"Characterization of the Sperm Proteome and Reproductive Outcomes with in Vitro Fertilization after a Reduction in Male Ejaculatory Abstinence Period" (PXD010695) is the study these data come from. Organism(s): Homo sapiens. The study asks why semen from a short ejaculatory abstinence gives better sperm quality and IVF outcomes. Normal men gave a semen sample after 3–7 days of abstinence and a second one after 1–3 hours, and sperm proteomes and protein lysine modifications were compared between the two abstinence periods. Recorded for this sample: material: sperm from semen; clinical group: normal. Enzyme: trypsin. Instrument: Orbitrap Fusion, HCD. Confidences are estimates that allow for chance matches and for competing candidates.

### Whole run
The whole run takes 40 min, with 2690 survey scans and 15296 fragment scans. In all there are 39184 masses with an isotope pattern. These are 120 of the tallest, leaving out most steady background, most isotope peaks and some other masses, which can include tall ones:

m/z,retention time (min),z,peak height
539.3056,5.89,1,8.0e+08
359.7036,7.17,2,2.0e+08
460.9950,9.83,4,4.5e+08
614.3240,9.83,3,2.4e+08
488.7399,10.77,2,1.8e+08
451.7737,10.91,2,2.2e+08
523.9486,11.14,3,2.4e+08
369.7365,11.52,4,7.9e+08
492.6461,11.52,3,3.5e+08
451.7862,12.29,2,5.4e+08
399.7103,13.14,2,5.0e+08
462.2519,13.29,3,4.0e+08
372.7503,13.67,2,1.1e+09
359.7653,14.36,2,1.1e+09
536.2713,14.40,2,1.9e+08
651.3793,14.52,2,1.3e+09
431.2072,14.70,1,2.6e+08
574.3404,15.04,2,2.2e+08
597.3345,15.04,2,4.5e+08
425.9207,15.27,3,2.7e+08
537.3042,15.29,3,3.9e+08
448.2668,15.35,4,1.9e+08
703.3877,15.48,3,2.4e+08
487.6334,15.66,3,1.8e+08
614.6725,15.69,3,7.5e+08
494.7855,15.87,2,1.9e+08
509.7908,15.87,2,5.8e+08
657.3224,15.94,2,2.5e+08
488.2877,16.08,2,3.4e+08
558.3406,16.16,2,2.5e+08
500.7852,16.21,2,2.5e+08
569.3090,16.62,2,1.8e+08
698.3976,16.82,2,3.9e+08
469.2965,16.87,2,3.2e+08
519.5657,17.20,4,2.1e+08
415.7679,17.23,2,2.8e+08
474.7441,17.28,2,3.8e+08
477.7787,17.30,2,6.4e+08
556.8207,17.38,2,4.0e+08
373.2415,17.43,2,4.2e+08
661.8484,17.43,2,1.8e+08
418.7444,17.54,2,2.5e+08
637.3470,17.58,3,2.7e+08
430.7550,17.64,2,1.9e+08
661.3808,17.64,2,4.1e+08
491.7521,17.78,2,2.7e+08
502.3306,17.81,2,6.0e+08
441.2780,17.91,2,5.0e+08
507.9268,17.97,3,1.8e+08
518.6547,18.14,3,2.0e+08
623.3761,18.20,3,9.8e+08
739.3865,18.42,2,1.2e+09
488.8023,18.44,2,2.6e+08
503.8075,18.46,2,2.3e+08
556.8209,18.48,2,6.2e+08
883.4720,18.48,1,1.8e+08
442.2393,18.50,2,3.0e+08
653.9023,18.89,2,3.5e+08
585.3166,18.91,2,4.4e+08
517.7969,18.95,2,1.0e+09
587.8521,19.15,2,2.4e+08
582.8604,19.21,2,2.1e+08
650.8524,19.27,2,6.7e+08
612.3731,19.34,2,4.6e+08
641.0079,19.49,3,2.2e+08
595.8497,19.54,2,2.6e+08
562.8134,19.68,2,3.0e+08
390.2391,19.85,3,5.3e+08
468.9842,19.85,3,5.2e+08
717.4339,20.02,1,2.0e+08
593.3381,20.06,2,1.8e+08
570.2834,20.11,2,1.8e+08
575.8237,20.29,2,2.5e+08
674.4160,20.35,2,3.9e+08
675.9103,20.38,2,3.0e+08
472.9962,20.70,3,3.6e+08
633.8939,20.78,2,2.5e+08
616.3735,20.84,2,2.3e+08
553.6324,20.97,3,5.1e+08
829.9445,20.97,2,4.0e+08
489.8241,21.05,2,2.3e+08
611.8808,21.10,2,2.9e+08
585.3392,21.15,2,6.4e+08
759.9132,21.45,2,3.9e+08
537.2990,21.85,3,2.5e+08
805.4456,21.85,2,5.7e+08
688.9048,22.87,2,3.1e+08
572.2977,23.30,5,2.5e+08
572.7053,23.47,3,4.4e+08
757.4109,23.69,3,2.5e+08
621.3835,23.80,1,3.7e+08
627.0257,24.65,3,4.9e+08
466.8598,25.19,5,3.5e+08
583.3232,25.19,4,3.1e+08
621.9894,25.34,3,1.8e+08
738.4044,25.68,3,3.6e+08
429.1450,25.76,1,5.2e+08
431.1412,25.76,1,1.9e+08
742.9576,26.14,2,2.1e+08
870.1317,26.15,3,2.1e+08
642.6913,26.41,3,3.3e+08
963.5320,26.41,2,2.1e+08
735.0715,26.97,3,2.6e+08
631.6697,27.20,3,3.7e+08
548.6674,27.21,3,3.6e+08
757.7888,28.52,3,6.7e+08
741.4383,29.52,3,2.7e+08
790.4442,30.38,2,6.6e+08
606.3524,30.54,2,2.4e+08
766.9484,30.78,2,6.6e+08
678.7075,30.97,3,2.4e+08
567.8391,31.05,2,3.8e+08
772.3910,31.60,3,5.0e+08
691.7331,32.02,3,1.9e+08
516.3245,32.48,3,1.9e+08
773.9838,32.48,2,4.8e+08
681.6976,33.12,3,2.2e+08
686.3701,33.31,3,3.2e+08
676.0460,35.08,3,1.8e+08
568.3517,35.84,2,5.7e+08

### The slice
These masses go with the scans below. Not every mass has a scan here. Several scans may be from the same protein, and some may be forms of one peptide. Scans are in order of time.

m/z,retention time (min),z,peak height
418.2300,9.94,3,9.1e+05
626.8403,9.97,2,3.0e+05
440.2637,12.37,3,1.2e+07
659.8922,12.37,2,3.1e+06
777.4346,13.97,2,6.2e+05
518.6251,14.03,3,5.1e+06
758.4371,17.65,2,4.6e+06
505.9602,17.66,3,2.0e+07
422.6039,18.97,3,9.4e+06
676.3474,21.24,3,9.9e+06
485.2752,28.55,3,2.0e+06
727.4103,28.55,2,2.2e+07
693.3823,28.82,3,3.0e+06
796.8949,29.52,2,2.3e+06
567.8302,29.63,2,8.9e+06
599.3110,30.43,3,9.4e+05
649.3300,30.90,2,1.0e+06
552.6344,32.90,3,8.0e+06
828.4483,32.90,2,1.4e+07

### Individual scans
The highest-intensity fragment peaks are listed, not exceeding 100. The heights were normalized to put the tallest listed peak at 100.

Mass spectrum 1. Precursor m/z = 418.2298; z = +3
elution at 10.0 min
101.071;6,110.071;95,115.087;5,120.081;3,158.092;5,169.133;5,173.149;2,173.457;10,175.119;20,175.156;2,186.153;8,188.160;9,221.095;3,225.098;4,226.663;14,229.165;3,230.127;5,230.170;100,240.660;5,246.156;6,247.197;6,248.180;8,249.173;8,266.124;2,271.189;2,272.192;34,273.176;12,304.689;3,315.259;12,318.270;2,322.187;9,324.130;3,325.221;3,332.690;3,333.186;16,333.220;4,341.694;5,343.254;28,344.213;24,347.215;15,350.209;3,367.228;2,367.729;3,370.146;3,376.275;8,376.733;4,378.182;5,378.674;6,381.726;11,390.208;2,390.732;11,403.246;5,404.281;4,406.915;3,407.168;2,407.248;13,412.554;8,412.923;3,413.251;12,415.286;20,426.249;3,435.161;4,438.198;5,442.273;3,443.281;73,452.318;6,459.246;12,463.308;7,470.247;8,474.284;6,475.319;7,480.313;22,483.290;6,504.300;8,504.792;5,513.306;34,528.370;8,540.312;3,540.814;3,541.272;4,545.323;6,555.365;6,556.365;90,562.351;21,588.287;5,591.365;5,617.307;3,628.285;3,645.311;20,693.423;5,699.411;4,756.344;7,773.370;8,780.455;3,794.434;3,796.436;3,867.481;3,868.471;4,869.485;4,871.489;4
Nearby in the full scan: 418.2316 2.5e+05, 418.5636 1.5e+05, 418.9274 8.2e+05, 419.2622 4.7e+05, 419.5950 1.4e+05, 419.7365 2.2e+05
Labelled peaks: 175.119 (y1 +R), 322.187 (y2 +F), 459.246 (y3 +H), 230.127 (y3++), 588.287 (y4 +E), 645.311 (y5 +G), 773.370 (y6 +Q), 343.254 (b1 +(tmt)-I), 480.313 (b2 +H), 240.660 (b2++), 304.689 (b3++ +Q), 794.434 (b5 +GE), 158.092 (y1-NH3), 628.285 (y5-NH3), 756.344 (y6-NH3), 378.182 (y6-H2O++), 378.674 (y6-NH3++), 315.259 (a1), 452.318 (a2), 412.554 (parent-NH3+++), 324.130 (int. GEH), 101.071 (immonium Q), 110.071 (immonium H), 120.081 (immonium F), 230.170 (intact tag)
Hits:
#1 (tmt)-IHQGEHFR | near certain, 99%

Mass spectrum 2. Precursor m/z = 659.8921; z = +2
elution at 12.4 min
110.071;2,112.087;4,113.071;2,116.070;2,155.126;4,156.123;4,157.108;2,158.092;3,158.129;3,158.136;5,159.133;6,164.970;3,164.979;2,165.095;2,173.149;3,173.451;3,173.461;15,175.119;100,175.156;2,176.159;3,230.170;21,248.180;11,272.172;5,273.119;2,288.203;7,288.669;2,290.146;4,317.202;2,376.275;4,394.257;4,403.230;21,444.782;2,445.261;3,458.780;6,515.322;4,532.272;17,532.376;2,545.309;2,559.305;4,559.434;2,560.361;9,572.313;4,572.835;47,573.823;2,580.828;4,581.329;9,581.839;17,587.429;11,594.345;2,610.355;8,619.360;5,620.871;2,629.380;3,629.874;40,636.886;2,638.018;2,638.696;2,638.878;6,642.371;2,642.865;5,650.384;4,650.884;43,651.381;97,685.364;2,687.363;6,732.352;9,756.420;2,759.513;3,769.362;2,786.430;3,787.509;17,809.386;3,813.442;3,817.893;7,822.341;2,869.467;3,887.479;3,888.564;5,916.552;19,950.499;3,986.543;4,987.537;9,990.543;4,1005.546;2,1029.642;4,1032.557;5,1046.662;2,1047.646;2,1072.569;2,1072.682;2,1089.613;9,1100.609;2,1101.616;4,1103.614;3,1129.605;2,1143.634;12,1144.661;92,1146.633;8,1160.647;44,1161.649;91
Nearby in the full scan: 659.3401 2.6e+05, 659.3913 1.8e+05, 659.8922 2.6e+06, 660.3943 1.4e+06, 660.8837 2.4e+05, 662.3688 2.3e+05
Labelled peaks: 175.119 (y1 +R), 290.146 (y2 +D), 403.230 (y3 +L), 532.272 (y4 +E), 732.352 (y6 +AE), 587.429 (b1 +(tmt)-K(tmt)), 787.509 (b3 +AE), 916.552 (b4 +E), 458.780 (b4++), 1029.642 (b5 +L), 515.322 (b5++), 1144.661 (b6 +D), 572.835 (b6++), 157.108 (y1-H2O), 158.092 (y1-NH3), 273.119 (y2-NH3), 559.434 (a1), 759.513 (a3), 650.884 (parent-H2O++), 651.381 (parent-NH3++), 112.087 (immonium R-NH3), 230.170 (intact tag)
Hits:
#1 (tmt)-K(tmt)AEELDR | very likely, 90%

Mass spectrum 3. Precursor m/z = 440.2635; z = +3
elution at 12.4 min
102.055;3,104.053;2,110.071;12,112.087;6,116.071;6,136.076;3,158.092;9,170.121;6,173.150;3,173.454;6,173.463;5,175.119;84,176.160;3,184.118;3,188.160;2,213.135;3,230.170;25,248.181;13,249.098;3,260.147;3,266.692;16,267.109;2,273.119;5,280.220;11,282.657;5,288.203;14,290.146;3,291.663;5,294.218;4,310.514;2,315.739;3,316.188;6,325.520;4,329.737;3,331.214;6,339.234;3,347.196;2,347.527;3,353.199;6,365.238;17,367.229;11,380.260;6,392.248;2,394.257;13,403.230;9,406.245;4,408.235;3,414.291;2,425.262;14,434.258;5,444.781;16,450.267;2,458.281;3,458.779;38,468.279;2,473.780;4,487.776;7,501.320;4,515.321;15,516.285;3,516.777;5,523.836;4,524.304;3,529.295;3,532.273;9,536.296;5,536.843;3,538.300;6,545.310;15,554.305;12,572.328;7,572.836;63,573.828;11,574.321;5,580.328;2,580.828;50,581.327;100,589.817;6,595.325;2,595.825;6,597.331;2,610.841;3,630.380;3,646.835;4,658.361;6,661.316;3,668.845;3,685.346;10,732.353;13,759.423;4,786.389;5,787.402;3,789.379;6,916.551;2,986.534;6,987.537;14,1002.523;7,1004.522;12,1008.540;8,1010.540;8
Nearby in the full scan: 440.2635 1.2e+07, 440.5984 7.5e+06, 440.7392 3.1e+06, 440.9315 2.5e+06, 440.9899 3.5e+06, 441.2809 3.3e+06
Same neutral mass as scan 2, in a different charge state and at about the same time. Shared peaks include scan 2's b4++, b5++, b6++, y1, y2, y3, y4 and y6.
Labelled peaks: 175.119 (y1 +R), 290.146 (y2 +D), 403.230 (y3 +L), 532.273 (y4 +E), 661.316 (y5 +E), 732.353 (y6 +A), 294.218 (b1++ +(tmt)-K(tmt)), 329.737 (b2++ +A), 394.257 (b3++ +E), 916.551 (b4 +E), 458.779 (b4++), 515.321 (b5++ +L), 572.836 (b6++ +D), 158.092 (y1-NH3), 273.119 (y2-NH3), 450.267 (b4-NH3++), 434.258 (parent-H2O+++), 102.055 (immonium E), 112.087 (immonium R-NH3), 230.170 (intact tag)
Hits:
#1 (tmt)-K(tmt)AEELDR | near certain, 99%

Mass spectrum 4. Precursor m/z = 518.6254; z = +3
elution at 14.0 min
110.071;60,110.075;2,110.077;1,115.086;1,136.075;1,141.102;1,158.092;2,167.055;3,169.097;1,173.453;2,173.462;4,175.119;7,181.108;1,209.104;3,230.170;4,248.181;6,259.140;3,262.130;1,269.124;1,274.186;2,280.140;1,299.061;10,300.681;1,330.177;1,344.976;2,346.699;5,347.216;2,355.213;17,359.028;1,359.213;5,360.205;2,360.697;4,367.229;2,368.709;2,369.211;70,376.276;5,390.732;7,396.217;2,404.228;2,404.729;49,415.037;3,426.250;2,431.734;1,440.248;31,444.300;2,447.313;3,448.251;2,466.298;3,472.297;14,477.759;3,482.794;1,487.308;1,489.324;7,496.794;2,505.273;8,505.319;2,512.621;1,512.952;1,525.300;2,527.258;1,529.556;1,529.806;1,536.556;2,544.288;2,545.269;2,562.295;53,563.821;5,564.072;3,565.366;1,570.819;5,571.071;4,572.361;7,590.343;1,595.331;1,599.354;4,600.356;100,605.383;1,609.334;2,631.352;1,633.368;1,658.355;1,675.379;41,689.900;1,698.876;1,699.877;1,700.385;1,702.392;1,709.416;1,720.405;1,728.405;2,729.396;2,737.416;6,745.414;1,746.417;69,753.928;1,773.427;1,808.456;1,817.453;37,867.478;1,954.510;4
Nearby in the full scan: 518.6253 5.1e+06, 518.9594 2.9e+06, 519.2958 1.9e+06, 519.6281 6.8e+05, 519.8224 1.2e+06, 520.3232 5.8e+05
Labelled peaks: 175.119 (y1 +R), 448.251 (y4 +TAT), 505.273 (y5 +G), 562.295 (y6 +G), 675.379 (y7 +L), 746.417 (y8 +A), 817.453 (y9 +A), 954.510 (y10 +H), 477.759 (y10++), 359.213 (b1 +(tmt)-E), 472.297 (b2 +L), 600.356 (b3 +Q), 737.416 (b4 +H), 369.211 (b4++), 808.456 (b5 +A), 404.729 (b5++), 440.248 (b6++ +A), 496.794 (b7++ +L), 525.300 (b8++ +G), 158.092 (y1-NH3), 259.140 (y2-NH3), 330.177 (y3-NH3), 544.288 (y6-H2O), 545.269 (y6-NH3), 658.355 (y7-NH3), 728.405 (y8-H2O), 729.396 (y8-NH3), 360.205 (b4-H2O++), 360.697 (b4-NH3++), 396.217 (b5-NH3++), 431.734 (b6-NH3++), 595.331 (b10-H2O++), 444.300 (a2), 572.361 (a3), 709.416 (a4), 512.621 (parent-H2O+++), 512.952 (parent-NH3+++), 181.108 (int. HA-CO), 209.104 (int. HA), 280.140 (int. HAA), 110.071 (immonium H), 230.170 (intact tag)
Hits:
#1 (tmt)-ELQHAALGGTATR | near certain, 99%

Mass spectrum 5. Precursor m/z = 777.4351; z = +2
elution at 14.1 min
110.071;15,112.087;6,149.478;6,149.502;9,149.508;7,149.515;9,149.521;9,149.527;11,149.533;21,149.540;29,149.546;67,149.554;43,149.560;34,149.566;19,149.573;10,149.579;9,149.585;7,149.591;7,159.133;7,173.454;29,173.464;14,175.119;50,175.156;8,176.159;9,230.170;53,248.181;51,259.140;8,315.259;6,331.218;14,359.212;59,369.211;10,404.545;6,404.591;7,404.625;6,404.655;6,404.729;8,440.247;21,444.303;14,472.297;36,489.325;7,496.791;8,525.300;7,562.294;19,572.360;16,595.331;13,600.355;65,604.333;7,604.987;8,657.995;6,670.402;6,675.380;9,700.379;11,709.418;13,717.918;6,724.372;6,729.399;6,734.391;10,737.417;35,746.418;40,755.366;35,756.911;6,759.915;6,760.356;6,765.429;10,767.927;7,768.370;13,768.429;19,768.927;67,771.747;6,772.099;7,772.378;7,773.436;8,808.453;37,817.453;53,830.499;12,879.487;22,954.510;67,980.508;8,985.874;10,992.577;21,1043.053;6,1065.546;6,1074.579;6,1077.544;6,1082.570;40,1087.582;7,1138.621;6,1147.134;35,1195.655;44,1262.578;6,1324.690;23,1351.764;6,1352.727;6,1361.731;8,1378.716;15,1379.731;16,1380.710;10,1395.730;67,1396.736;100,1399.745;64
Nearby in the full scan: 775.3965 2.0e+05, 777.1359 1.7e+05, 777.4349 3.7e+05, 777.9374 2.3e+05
Same neutral mass as scan 4, at another charge and at about the same time. The peaks in common include that scan's b7++, b8++, y1, y6, y7, y8, y9 and y10.
Labelled peaks: 175.119 (y1 +R), 562.294 (y6), 675.380 (y7 +L), 746.418 (y8 +A), 817.453 (y9 +A), 954.510 (y10 +H), 1082.570 (y11 +Q), 1195.655 (y12 +L), 359.212 (b1 +(tmt)-E), 472.297 (b2 +L), 600.355 (b3 +Q), 737.417 (b4 +H), 808.453 (b5 +A), 879.487 (b6 +A), 440.247 (b6++), 992.577 (b7 +L), 496.791 (b7++), 525.300 (b8++ +G), 604.333 (b10++ +GT), 259.140 (y2-NH3), 1065.546 (y11-NH3), 595.331 (b10-H2O++), 1361.731 (b12-H2O), 331.218 (a1), 444.303 (a2), 572.360 (a3), 709.418 (a4), 768.429 (parent-H2O++), 768.927 (parent-NH3++), 110.071 (immonium H), 112.087 (immonium R-NH3), 230.170 (intact tag)
Hits:
#1 (tmt)-ELQHAALGGTATR | near certain, 99%

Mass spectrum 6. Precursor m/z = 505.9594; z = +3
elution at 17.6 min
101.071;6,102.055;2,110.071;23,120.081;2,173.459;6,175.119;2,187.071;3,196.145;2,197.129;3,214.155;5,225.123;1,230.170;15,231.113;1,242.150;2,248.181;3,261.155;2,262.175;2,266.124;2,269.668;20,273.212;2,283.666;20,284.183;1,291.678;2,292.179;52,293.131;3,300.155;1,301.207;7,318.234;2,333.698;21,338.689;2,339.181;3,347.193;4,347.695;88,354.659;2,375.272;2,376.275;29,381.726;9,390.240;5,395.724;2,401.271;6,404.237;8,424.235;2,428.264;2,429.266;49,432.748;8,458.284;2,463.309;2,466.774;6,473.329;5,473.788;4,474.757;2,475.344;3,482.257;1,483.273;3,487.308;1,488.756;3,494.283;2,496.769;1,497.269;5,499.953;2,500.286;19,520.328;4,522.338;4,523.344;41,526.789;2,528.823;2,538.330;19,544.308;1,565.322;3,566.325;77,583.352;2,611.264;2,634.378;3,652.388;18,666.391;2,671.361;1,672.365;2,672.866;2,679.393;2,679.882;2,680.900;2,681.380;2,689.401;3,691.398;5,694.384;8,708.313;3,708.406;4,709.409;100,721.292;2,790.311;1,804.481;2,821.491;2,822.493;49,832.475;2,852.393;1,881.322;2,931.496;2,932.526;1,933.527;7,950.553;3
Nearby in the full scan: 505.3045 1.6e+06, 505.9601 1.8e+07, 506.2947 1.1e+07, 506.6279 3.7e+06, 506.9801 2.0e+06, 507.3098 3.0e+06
Labelled peaks: 376.275 (y1 +K(tmt)), 523.344 (y2 +F), 262.175 (y2++), 652.388 (y3 +E), 709.409 (y4 +G), 822.493 (y5 +L), 950.553 (y6 +Q), 544.308 (y7++ +H), 301.207 (b1 +(tmt)-A), 429.266 (b2 +Q), 566.325 (b3 +H), 283.666 (b3++), 694.384 (b4 +Q), 347.695 (b4++), 404.237 (b5++ +L), 432.748 (b6++ +G), 497.269 (b7++ +E), 634.378 (y3-H2O), 691.398 (y4-H2O), 804.481 (y5-H2O), 933.527 (y6-NH3), 466.774 (y6-H2O++), 338.689 (b4-H2O++), 339.181 (b4-NH3++), 395.724 (b5-NH3++), 424.235 (b6-NH3++), 488.756 (b7-NH3++), 273.212 (a1), 401.271 (a2), 538.330 (a3), 666.391 (a4), 499.953 (parent-H2O+++), 500.286 (parent-NH3+++), 187.071 (int. GE), 214.155 (int. QL-CO), 242.150 (int. QL), 266.124 (int. QH), 300.155 (int. LGE), 101.071 (immonium Q), 102.055 (immonium E), 110.071 (immonium H), 120.081 (immonium F), 230.170 (intact tag)
Hits:
#1 (tmt)-AQHQLGEFK(tmt) | near certain, 99%

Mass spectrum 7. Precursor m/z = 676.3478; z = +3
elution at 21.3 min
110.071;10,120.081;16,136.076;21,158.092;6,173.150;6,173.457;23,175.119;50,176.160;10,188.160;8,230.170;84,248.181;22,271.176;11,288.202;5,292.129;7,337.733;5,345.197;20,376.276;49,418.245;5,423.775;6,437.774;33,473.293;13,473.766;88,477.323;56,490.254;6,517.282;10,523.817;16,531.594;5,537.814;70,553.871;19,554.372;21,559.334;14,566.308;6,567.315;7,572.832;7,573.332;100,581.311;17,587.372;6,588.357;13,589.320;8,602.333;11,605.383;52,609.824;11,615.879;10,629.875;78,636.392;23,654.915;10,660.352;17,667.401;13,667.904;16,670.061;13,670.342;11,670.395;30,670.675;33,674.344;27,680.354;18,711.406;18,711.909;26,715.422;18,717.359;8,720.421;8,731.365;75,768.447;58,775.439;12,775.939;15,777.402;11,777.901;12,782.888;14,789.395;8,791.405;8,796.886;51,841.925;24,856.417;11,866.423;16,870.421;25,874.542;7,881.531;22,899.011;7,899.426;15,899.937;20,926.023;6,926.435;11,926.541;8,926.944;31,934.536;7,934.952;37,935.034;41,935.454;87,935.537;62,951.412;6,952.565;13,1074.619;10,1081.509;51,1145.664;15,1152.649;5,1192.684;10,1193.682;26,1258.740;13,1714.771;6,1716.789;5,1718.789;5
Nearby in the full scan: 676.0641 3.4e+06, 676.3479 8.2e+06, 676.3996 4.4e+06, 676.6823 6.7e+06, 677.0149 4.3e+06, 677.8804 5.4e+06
Labelled peaks: 175.119 (y1 +R), 288.202 (y2 +L), 566.308 (y4 +MF), 680.354 (y5 +N), 866.423 (y7 +GE), 1081.509 (y9 +SQ), 777.402 (y11++ +K(tmt)D), 841.925 (y12++ +E), 345.197 (b1 +(tmt)-D), 473.766 (b4++ +EK(tmt)D), 517.282 (b5++ +S), 581.311 (b6++ +Q), 609.824 (b7++ +G), 674.344 (b8++ +E), 731.365 (b9++ +N), 796.886 (b10++ +M), 870.421 (b11++ +F), 158.092 (y1-NH3), 271.176 (y2-NH3), 418.245 (y3-NH3), 670.342 (parent-H2O+++), 670.675 (parent-NH3+++), 602.333 (int. EK(tmt)D), 120.081 (immonium F), 230.170 (intact tag), 777.901 (y11++ isotope)
Hits:
#1 (tmt)-DEK(tmt)DSQGENMFLR | near certain, 99%
Likely interfering peptide: (tmt)-SK(tmt)AEAEALYQTK(tmt)/3 at m/z 676.06, with 376.276 (y1), 477.323 (y2), 605.383 (y3), 768.447 (y4), 874.542 (b4), 881.531 (y5), 952.565 (y6), 1074.619 (b6), 1145.664 (b7), 1152.649 (y8), 1258.740 (b8)

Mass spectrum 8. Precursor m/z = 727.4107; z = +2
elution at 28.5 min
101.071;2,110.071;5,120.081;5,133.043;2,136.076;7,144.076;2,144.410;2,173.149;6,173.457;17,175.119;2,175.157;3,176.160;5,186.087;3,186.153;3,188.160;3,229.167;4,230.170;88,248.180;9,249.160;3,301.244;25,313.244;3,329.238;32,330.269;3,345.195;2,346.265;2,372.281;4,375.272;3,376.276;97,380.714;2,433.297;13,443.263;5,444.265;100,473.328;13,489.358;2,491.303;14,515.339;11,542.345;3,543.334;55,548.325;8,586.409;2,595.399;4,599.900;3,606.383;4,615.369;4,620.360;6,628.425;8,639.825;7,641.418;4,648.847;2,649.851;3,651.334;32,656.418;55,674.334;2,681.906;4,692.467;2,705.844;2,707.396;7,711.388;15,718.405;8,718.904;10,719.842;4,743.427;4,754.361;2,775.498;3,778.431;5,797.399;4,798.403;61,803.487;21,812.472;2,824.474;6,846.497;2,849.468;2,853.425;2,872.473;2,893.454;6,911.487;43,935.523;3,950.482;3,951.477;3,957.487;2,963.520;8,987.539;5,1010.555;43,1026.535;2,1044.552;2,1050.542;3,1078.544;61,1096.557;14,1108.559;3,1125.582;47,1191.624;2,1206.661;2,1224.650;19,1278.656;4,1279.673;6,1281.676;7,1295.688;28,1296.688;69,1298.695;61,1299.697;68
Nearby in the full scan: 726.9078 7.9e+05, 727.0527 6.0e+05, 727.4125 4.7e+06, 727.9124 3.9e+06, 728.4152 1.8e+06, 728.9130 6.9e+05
Labelled peaks: 376.276 (y1 +K(tmt)), 491.303 (y2 +D), 651.334 (y3 +C(cam)), 798.403 (y4 +F), 911.487 (y5 +I), 1010.555 (y6 +V), 1125.582 (y7 +D), 329.238 (b1 +(tmt)-V), 444.265 (b2 +D), 543.334 (b3 +V), 656.418 (b4 +I), 803.487 (b5 +F), 963.520 (b6 +C(cam)), 1078.544 (b7 +D), 1108.559 (y7-NH3), 301.244 (a1), 515.339 (a3), 628.425 (a4), 935.523 (a6), 718.405 (parent-H2O++), 120.081 (immonium F), 133.043 (immonium C(cam)), 230.170 (intact tag), 718.904 (parent-H2O++ isotope)
Hits:
#1 (tmt)-VDVIFC(cam)DK(tmt) | near certain, 99%
Likely interfering peptide: (tmt)-FATASADGQIYIYDGK(tmt)/3 at m/z 726.72, with 433.297 (y2), 548.325 (y3), 620.360 (b4), 707.396 (b5), 711.388 (y4), 778.431 (b6), 824.474 (y5), 893.454 (b7), 950.482 (b8), 987.539 (y6), 1191.624 (b10)

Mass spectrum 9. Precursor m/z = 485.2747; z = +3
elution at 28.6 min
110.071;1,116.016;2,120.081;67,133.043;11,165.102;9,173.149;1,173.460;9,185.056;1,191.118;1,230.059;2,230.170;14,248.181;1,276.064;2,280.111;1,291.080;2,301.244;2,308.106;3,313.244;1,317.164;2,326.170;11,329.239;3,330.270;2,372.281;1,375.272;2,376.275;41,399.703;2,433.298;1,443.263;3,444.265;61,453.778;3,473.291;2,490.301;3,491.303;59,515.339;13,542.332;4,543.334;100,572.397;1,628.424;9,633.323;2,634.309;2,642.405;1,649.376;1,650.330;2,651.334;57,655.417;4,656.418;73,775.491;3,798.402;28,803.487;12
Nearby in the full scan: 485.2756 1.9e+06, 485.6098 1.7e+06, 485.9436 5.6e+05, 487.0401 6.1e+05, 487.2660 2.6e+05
Same neutral mass as scan 8, at another charge and at about the same time. Recurring here: that scan's b2, b3, b4, b5, y1, y2, y3 and y4.
Labelled peaks: 376.275 (y1 +K(tmt)), 491.303 (y2 +D), 651.334 (y3 +C(cam)), 326.170 (y3++), 798.402 (y4 +F), 399.703 (y4++), 329.239 (b1 +(tmt)-V), 444.265 (b2 +D), 543.334 (b3 +V), 656.418 (b4 +I), 803.487 (b5 +F), 473.291 (y2-H2O), 633.323 (y3-H2O), 634.309 (y3-NH3), 317.164 (y3-H2O++), 301.244 (a1), 515.339 (a3), 628.424 (a4), 775.491 (a5), 276.064 (int. C(cam)D), 280.111 (int. FC(cam)-CO), 308.106 (int. FC(cam)), 120.081 (immonium F), 133.043 (immonium C(cam)), 230.170 (intact tag)
Hits:
#1 (tmt)-VDVIFC(cam)DK(tmt) | near certain, 99%

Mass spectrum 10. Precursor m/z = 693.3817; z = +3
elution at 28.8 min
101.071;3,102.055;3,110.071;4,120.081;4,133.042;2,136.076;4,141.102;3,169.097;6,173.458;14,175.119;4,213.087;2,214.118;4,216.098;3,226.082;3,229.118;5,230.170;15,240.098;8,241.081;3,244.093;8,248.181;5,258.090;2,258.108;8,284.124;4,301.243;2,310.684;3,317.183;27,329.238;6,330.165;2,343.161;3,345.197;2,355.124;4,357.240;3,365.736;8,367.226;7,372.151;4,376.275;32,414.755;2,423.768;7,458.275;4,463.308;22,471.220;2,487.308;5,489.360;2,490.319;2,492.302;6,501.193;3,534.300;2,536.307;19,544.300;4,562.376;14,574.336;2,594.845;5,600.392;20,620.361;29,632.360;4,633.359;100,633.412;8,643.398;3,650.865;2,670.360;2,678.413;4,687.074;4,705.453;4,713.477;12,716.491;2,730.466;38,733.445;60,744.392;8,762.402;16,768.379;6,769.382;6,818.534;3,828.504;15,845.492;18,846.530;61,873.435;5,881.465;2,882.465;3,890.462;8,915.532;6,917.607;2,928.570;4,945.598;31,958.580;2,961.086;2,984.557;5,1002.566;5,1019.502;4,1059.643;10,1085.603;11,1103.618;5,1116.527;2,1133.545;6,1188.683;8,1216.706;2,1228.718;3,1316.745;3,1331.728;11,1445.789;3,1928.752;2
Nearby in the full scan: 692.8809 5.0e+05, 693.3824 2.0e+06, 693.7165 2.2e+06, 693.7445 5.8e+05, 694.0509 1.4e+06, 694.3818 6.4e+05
Labelled peaks: 376.275 (y1 +K(tmt)), 536.307 (y2 +C(cam)), 633.359 (y3 +P), 317.183 (y3++), 762.402 (y4 +E), 890.462 (y5 +Q), 1019.502 (y6 +E), 1133.545 (y7 +N), 329.238 (b1 +(tmt)-V), 492.302 (b2 +Y), 620.361 (b3 +Q), 733.445 (b4 +L), 846.530 (b5 +L), 945.598 (b6 +V), 1059.643 (b7 +N), 1188.683 (b8 +E), 1316.745 (b9 +Q), 1445.789 (b10 +E), 744.392 (y4-H2O), 873.435 (y5-NH3), 1116.527 (y7-NH3), 928.570 (b6-NH3), 301.243 (a1), 705.453 (a4), 818.534 (a5), 917.607 (a6), 214.118 (int. VN), 216.098 (int. NE-CO), 226.082 (int. NE-H2O), 240.098 (int. EQ-H2O), 244.093 (int. NE), 258.090 (int. PC(cam)), 258.108 (int. EQ), 343.161 (int. VNE), 372.151 (int. NEQ), 471.220 (int. VNEQ), 501.193 (int. NEQE), 101.071 (immonium Q), 102.055 (immonium E), 133.042 (immonium C(cam)), 136.076 (immonium Y), 230.170 (intact tag)
Hits:
#1 (tmt)-VYQLLVNEQEPC(cam)K(tmt) | near certain, 99%

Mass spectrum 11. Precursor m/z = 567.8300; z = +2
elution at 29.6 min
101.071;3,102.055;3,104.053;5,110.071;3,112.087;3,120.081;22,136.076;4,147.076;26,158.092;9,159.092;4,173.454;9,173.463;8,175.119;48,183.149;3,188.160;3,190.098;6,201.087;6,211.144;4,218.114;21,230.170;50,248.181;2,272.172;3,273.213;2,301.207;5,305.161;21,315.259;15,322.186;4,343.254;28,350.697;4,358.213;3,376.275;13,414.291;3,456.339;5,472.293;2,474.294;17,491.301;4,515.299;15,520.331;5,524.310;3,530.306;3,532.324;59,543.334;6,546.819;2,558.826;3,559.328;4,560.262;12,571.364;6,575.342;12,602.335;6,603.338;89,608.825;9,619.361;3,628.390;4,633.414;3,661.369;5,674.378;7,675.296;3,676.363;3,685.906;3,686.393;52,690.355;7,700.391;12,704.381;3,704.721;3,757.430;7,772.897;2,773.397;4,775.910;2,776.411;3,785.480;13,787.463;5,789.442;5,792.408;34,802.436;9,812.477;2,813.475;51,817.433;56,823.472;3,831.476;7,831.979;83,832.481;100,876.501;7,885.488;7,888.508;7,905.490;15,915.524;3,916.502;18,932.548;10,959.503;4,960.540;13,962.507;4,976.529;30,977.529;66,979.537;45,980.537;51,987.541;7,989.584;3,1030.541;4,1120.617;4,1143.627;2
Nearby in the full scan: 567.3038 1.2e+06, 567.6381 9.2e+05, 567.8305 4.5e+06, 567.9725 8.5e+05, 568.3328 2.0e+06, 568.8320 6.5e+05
Labelled peaks: 175.119 (y1 +R), 322.186 (y2 +F), 532.324 (y4 +PL), 661.369 (y5 +E), 792.408 (y6 +M), 343.254 (b1 +(tmt)-I), 474.294 (b2 +M), 603.338 (b3 +E), 700.391 (b4 +P), 813.475 (b5 +L), 960.540 (b6 +F), 158.092 (y1-NH3), 305.161 (y2-NH3), 515.299 (y4-NH3), 315.259 (a1), 575.342 (a3), 785.480 (a5), 932.548 (a6), 558.826 (parent-H2O++), 358.213 (int. PLF), 102.055 (immonium E), 104.053 (immonium M), 112.087 (immonium R-NH3), 120.081 (immonium F), 230.170 (intact tag), 559.328 (parent-H2O++ isotope)
Hits:
#1 (tmt)-IMEPLFR | near certain, 99%

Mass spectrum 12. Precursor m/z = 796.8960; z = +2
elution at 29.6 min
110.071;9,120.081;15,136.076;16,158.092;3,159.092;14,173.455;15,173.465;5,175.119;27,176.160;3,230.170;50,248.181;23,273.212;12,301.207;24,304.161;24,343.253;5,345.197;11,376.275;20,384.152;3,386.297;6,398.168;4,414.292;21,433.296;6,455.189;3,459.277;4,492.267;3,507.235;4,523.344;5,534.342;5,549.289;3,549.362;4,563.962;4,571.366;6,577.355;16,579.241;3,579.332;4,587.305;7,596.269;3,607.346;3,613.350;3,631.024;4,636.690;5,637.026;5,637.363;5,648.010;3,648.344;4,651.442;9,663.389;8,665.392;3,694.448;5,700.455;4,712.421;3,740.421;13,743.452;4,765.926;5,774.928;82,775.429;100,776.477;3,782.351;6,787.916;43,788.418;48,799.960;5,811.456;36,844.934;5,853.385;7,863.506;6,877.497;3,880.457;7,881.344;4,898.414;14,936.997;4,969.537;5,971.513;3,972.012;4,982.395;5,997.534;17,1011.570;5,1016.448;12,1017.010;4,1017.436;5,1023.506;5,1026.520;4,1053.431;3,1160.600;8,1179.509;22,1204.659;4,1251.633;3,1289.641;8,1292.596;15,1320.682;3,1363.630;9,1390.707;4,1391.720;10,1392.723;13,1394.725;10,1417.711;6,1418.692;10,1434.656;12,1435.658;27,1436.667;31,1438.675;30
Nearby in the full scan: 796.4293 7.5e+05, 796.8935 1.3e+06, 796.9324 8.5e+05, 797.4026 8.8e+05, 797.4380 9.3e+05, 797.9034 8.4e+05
Labelled peaks: 175.119 (y1 +R), 304.161 (y2 +E), 596.269 (y4 +YE), 782.351 (y5 +W), 853.385 (y6 +A), 1016.448 (y7 +Y), 1179.509 (y8 +Y), 1292.596 (y9 +I), 301.207 (b1 +(tmt)-A), 414.292 (b2 +I), 577.355 (b3 +Y), 740.421 (b4 +Y), 811.456 (b5 +A), 997.534 (b6 +W), 1160.600 (b7 +Y), 1289.641 (b8 +E), 1418.692 (b9 +E), 158.092 (y1-NH3), 579.241 (y4-NH3), 273.212 (a1), 386.297 (a2), 549.362 (a3), 712.421 (a4), 969.537 (a6), 398.168 (int. YYA), 136.076 (immonium Y), 159.092 (immonium W), 230.170 (intact tag)
Hits:
#1 (tmt)-AIYYAWYEER | very likely, 90%

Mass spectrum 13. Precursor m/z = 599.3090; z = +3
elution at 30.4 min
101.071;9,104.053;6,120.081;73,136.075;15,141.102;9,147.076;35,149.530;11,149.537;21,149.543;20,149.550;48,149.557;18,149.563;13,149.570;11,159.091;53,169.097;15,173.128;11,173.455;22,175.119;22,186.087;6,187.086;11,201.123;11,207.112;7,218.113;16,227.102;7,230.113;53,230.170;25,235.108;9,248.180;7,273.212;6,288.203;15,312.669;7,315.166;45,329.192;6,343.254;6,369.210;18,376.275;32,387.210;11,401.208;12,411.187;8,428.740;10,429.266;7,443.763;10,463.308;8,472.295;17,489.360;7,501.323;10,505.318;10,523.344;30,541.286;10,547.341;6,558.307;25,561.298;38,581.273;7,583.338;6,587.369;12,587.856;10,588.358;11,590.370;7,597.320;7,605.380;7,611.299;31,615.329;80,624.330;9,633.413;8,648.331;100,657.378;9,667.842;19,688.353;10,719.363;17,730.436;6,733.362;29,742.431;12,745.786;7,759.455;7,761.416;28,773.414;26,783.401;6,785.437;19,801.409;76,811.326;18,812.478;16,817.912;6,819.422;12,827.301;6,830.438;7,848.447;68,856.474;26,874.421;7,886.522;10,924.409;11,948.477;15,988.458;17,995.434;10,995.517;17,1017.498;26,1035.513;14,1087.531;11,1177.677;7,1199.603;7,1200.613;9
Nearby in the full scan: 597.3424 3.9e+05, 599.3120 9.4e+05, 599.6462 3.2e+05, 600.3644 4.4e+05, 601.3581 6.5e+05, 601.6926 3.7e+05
Labelled peaks: 175.119 (y1 +R), 288.203 (y2 +L), 561.298 (y5 +GSE), 648.331 (y6 +S), 761.416 (y7 +L), 848.447 (y8 +S), 995.517 (y9 +F), 429.266 (b2 +(tmt)-AQ), 558.307 (b3 +E), 615.329 (b4 +G), 801.409 (b5 +W), 948.477 (b6 +F), 1035.513 (b7 +S), 830.438 (y8-H2O), 611.299 (y11-NH3++), 541.286 (b3-NH3), 597.320 (b4-H2O), 783.401 (b5-H2O), 1017.498 (b7-H2O), 273.212 (a1), 773.414 (a5), 173.128 (int. SL-CO), 201.123 (int. SL), 207.112 (int. FS-CO), 235.108 (int. FS), 101.071 (immonium Q), 120.081 (immonium F), 159.091 (immonium W), 230.170 (intact tag)
Hits:
#1 (tmt)-AQEGWFSLSGSELR | near certain, 99%

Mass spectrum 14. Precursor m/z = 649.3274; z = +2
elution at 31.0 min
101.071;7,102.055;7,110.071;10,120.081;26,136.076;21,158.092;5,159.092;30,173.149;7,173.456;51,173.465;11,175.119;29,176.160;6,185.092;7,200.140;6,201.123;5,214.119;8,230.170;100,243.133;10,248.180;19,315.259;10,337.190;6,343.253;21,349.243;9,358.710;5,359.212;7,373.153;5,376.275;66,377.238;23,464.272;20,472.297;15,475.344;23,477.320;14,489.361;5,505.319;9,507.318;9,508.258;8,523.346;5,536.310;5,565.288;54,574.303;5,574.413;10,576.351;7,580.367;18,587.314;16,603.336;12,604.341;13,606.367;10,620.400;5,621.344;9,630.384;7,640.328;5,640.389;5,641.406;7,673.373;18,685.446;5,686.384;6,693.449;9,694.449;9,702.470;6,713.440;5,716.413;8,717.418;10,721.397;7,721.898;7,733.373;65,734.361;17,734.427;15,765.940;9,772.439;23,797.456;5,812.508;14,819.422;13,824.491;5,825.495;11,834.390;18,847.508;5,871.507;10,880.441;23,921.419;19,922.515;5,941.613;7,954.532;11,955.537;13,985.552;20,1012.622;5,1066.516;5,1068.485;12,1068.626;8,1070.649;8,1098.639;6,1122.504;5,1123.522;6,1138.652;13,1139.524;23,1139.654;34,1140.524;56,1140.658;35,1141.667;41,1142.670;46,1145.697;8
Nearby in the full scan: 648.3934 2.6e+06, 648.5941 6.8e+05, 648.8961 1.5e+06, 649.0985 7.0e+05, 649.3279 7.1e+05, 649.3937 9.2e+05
Labelled peaks: 175.119 (y1 +R), 565.288 (y4 +FWG), 834.390 (y7 +PGD), 921.419 (y8 +S), 377.238 (b1 +(tmt)-F), 464.272 (b2 +S), 733.373 (b5 +PGD), 880.441 (b6 +F), 1066.516 (b7 +W), 158.092 (y1-NH3), 349.243 (a1), 640.328 (parent-H2O++), 120.081 (immonium F), 159.092 (immonium W), 230.170 (intact tag)
Hits:
#1 (tmt)-FSPGDFWGR | near certain, 99%

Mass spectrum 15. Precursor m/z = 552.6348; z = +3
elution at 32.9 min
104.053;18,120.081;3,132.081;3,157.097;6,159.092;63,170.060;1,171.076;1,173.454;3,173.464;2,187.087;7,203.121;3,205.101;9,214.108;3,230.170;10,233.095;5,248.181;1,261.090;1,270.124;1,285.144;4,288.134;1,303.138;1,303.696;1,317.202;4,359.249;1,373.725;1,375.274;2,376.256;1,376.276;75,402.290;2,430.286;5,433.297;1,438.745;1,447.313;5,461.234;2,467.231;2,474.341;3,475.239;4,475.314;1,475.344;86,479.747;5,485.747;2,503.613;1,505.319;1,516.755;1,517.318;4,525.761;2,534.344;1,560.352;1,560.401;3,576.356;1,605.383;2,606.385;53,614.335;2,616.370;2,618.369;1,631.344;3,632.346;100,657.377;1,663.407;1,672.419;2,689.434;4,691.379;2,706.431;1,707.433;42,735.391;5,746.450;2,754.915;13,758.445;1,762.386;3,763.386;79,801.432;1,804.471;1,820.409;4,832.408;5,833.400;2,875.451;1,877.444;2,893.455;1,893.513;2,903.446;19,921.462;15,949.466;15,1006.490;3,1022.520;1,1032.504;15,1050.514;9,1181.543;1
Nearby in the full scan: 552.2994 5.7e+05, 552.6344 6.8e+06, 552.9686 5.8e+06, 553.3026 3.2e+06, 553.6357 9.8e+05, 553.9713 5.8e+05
Labelled peaks: 376.276 (y1 +K(tmt)), 475.344 (y2 +V), 606.385 (y3 +M), 303.696 (y3++), 707.433 (y4 +T), 893.513 (y5 +W), 317.202 (b1 +(tmt)-S), 430.286 (b2 +I), 517.318 (b3 +S), 632.346 (b4 +D), 763.386 (b5 +M), 949.466 (b6 +W), 1050.514 (b7 +T), 1181.543 (b8 +M), 359.249 (y1-NH3), 438.745 (y5-NH3++), 614.335 (b4-H2O), 1032.504 (b7-H2O), 402.290 (a2), 735.391 (a5), 1022.520 (a7), 205.101 (int. TM-CO), 233.095 (int. TM), 270.124 (int. WT-H2O), 288.134 (int. WT), 104.053 (immonium M), 159.092 (immonium W), 230.170 (intact tag)
Hits:
#1 (tmt)-SISDMWTMVK(tmt) | near certain, 99%

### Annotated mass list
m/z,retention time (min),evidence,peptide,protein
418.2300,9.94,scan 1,(tmt)-IHQGEHFR,USP7
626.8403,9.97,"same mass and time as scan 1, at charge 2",(tmt)-IHQGEHFR,USP7
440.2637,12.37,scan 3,(tmt)-K(tmt)AEELDR,SCAMP3
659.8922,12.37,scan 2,(tmt)-K(tmt)AEELDR,SCAMP3
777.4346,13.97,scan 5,(tmt)-ELQHAALGGTATR,SCAMP3
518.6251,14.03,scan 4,(tmt)-ELQHAALGGTATR,SCAMP3
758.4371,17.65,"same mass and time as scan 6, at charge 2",(tmt)-AQHQLGEFK(tmt),NUP93
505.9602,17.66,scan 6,(tmt)-AQHQLGEFK(tmt),NUP93
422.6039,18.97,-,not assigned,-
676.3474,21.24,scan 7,(tmt)-DEK(tmt)DSQGENMFLR,NUP93
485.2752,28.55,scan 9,(tmt)-VDVIFC(cam)DK(tmt),USP7
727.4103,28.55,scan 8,(tmt)-VDVIFC(cam)DK(tmt),USP7
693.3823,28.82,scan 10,(tmt)-VYQLLVNEQEPC(cam)K(tmt),USP47
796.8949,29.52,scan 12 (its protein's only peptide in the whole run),(tmt)-AIYYAWYEER,CFAP251 (rests on one peptide)
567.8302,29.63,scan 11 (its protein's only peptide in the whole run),(tmt)-IMEPLFR,PPP2R5C (rests on one peptide)
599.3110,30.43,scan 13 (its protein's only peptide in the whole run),(tmt)-AQEGWFSLSGSELR,ARAP1 (rests on one peptide)
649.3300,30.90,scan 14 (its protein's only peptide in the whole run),(tmt)-FSPGDFWGR,RPS6KB1 (rests on one peptide)
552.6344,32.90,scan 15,(tmt)-SISDMWTMVK(tmt),NUP93
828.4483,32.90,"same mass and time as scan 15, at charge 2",(tmt)-SISDMWTMVK(tmt),NUP93

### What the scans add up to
- Scans 1, 8 and 9: 2 peptides of Ubiquitin carboxyl-terminal hydrolase 7 (USP7, Q93009). These scans cover residues 794-801 and 1011-1018 of its 1102 residues.
- Scans 2, 3, 4 and 5: 2 peptides of Secretory carrier-associated membrane protein 3 (SCAMP3, O14828). These scans cover residues 109-115 and 119-131 of its 347 residues.
- Scans 6, 7 and 15: 3 peptides of Nuclear pore complex protein Nup93 (NUP93, Q8N1F7). These scans cover residues 219-228, 341-349 and 556-568 of its 819 residues.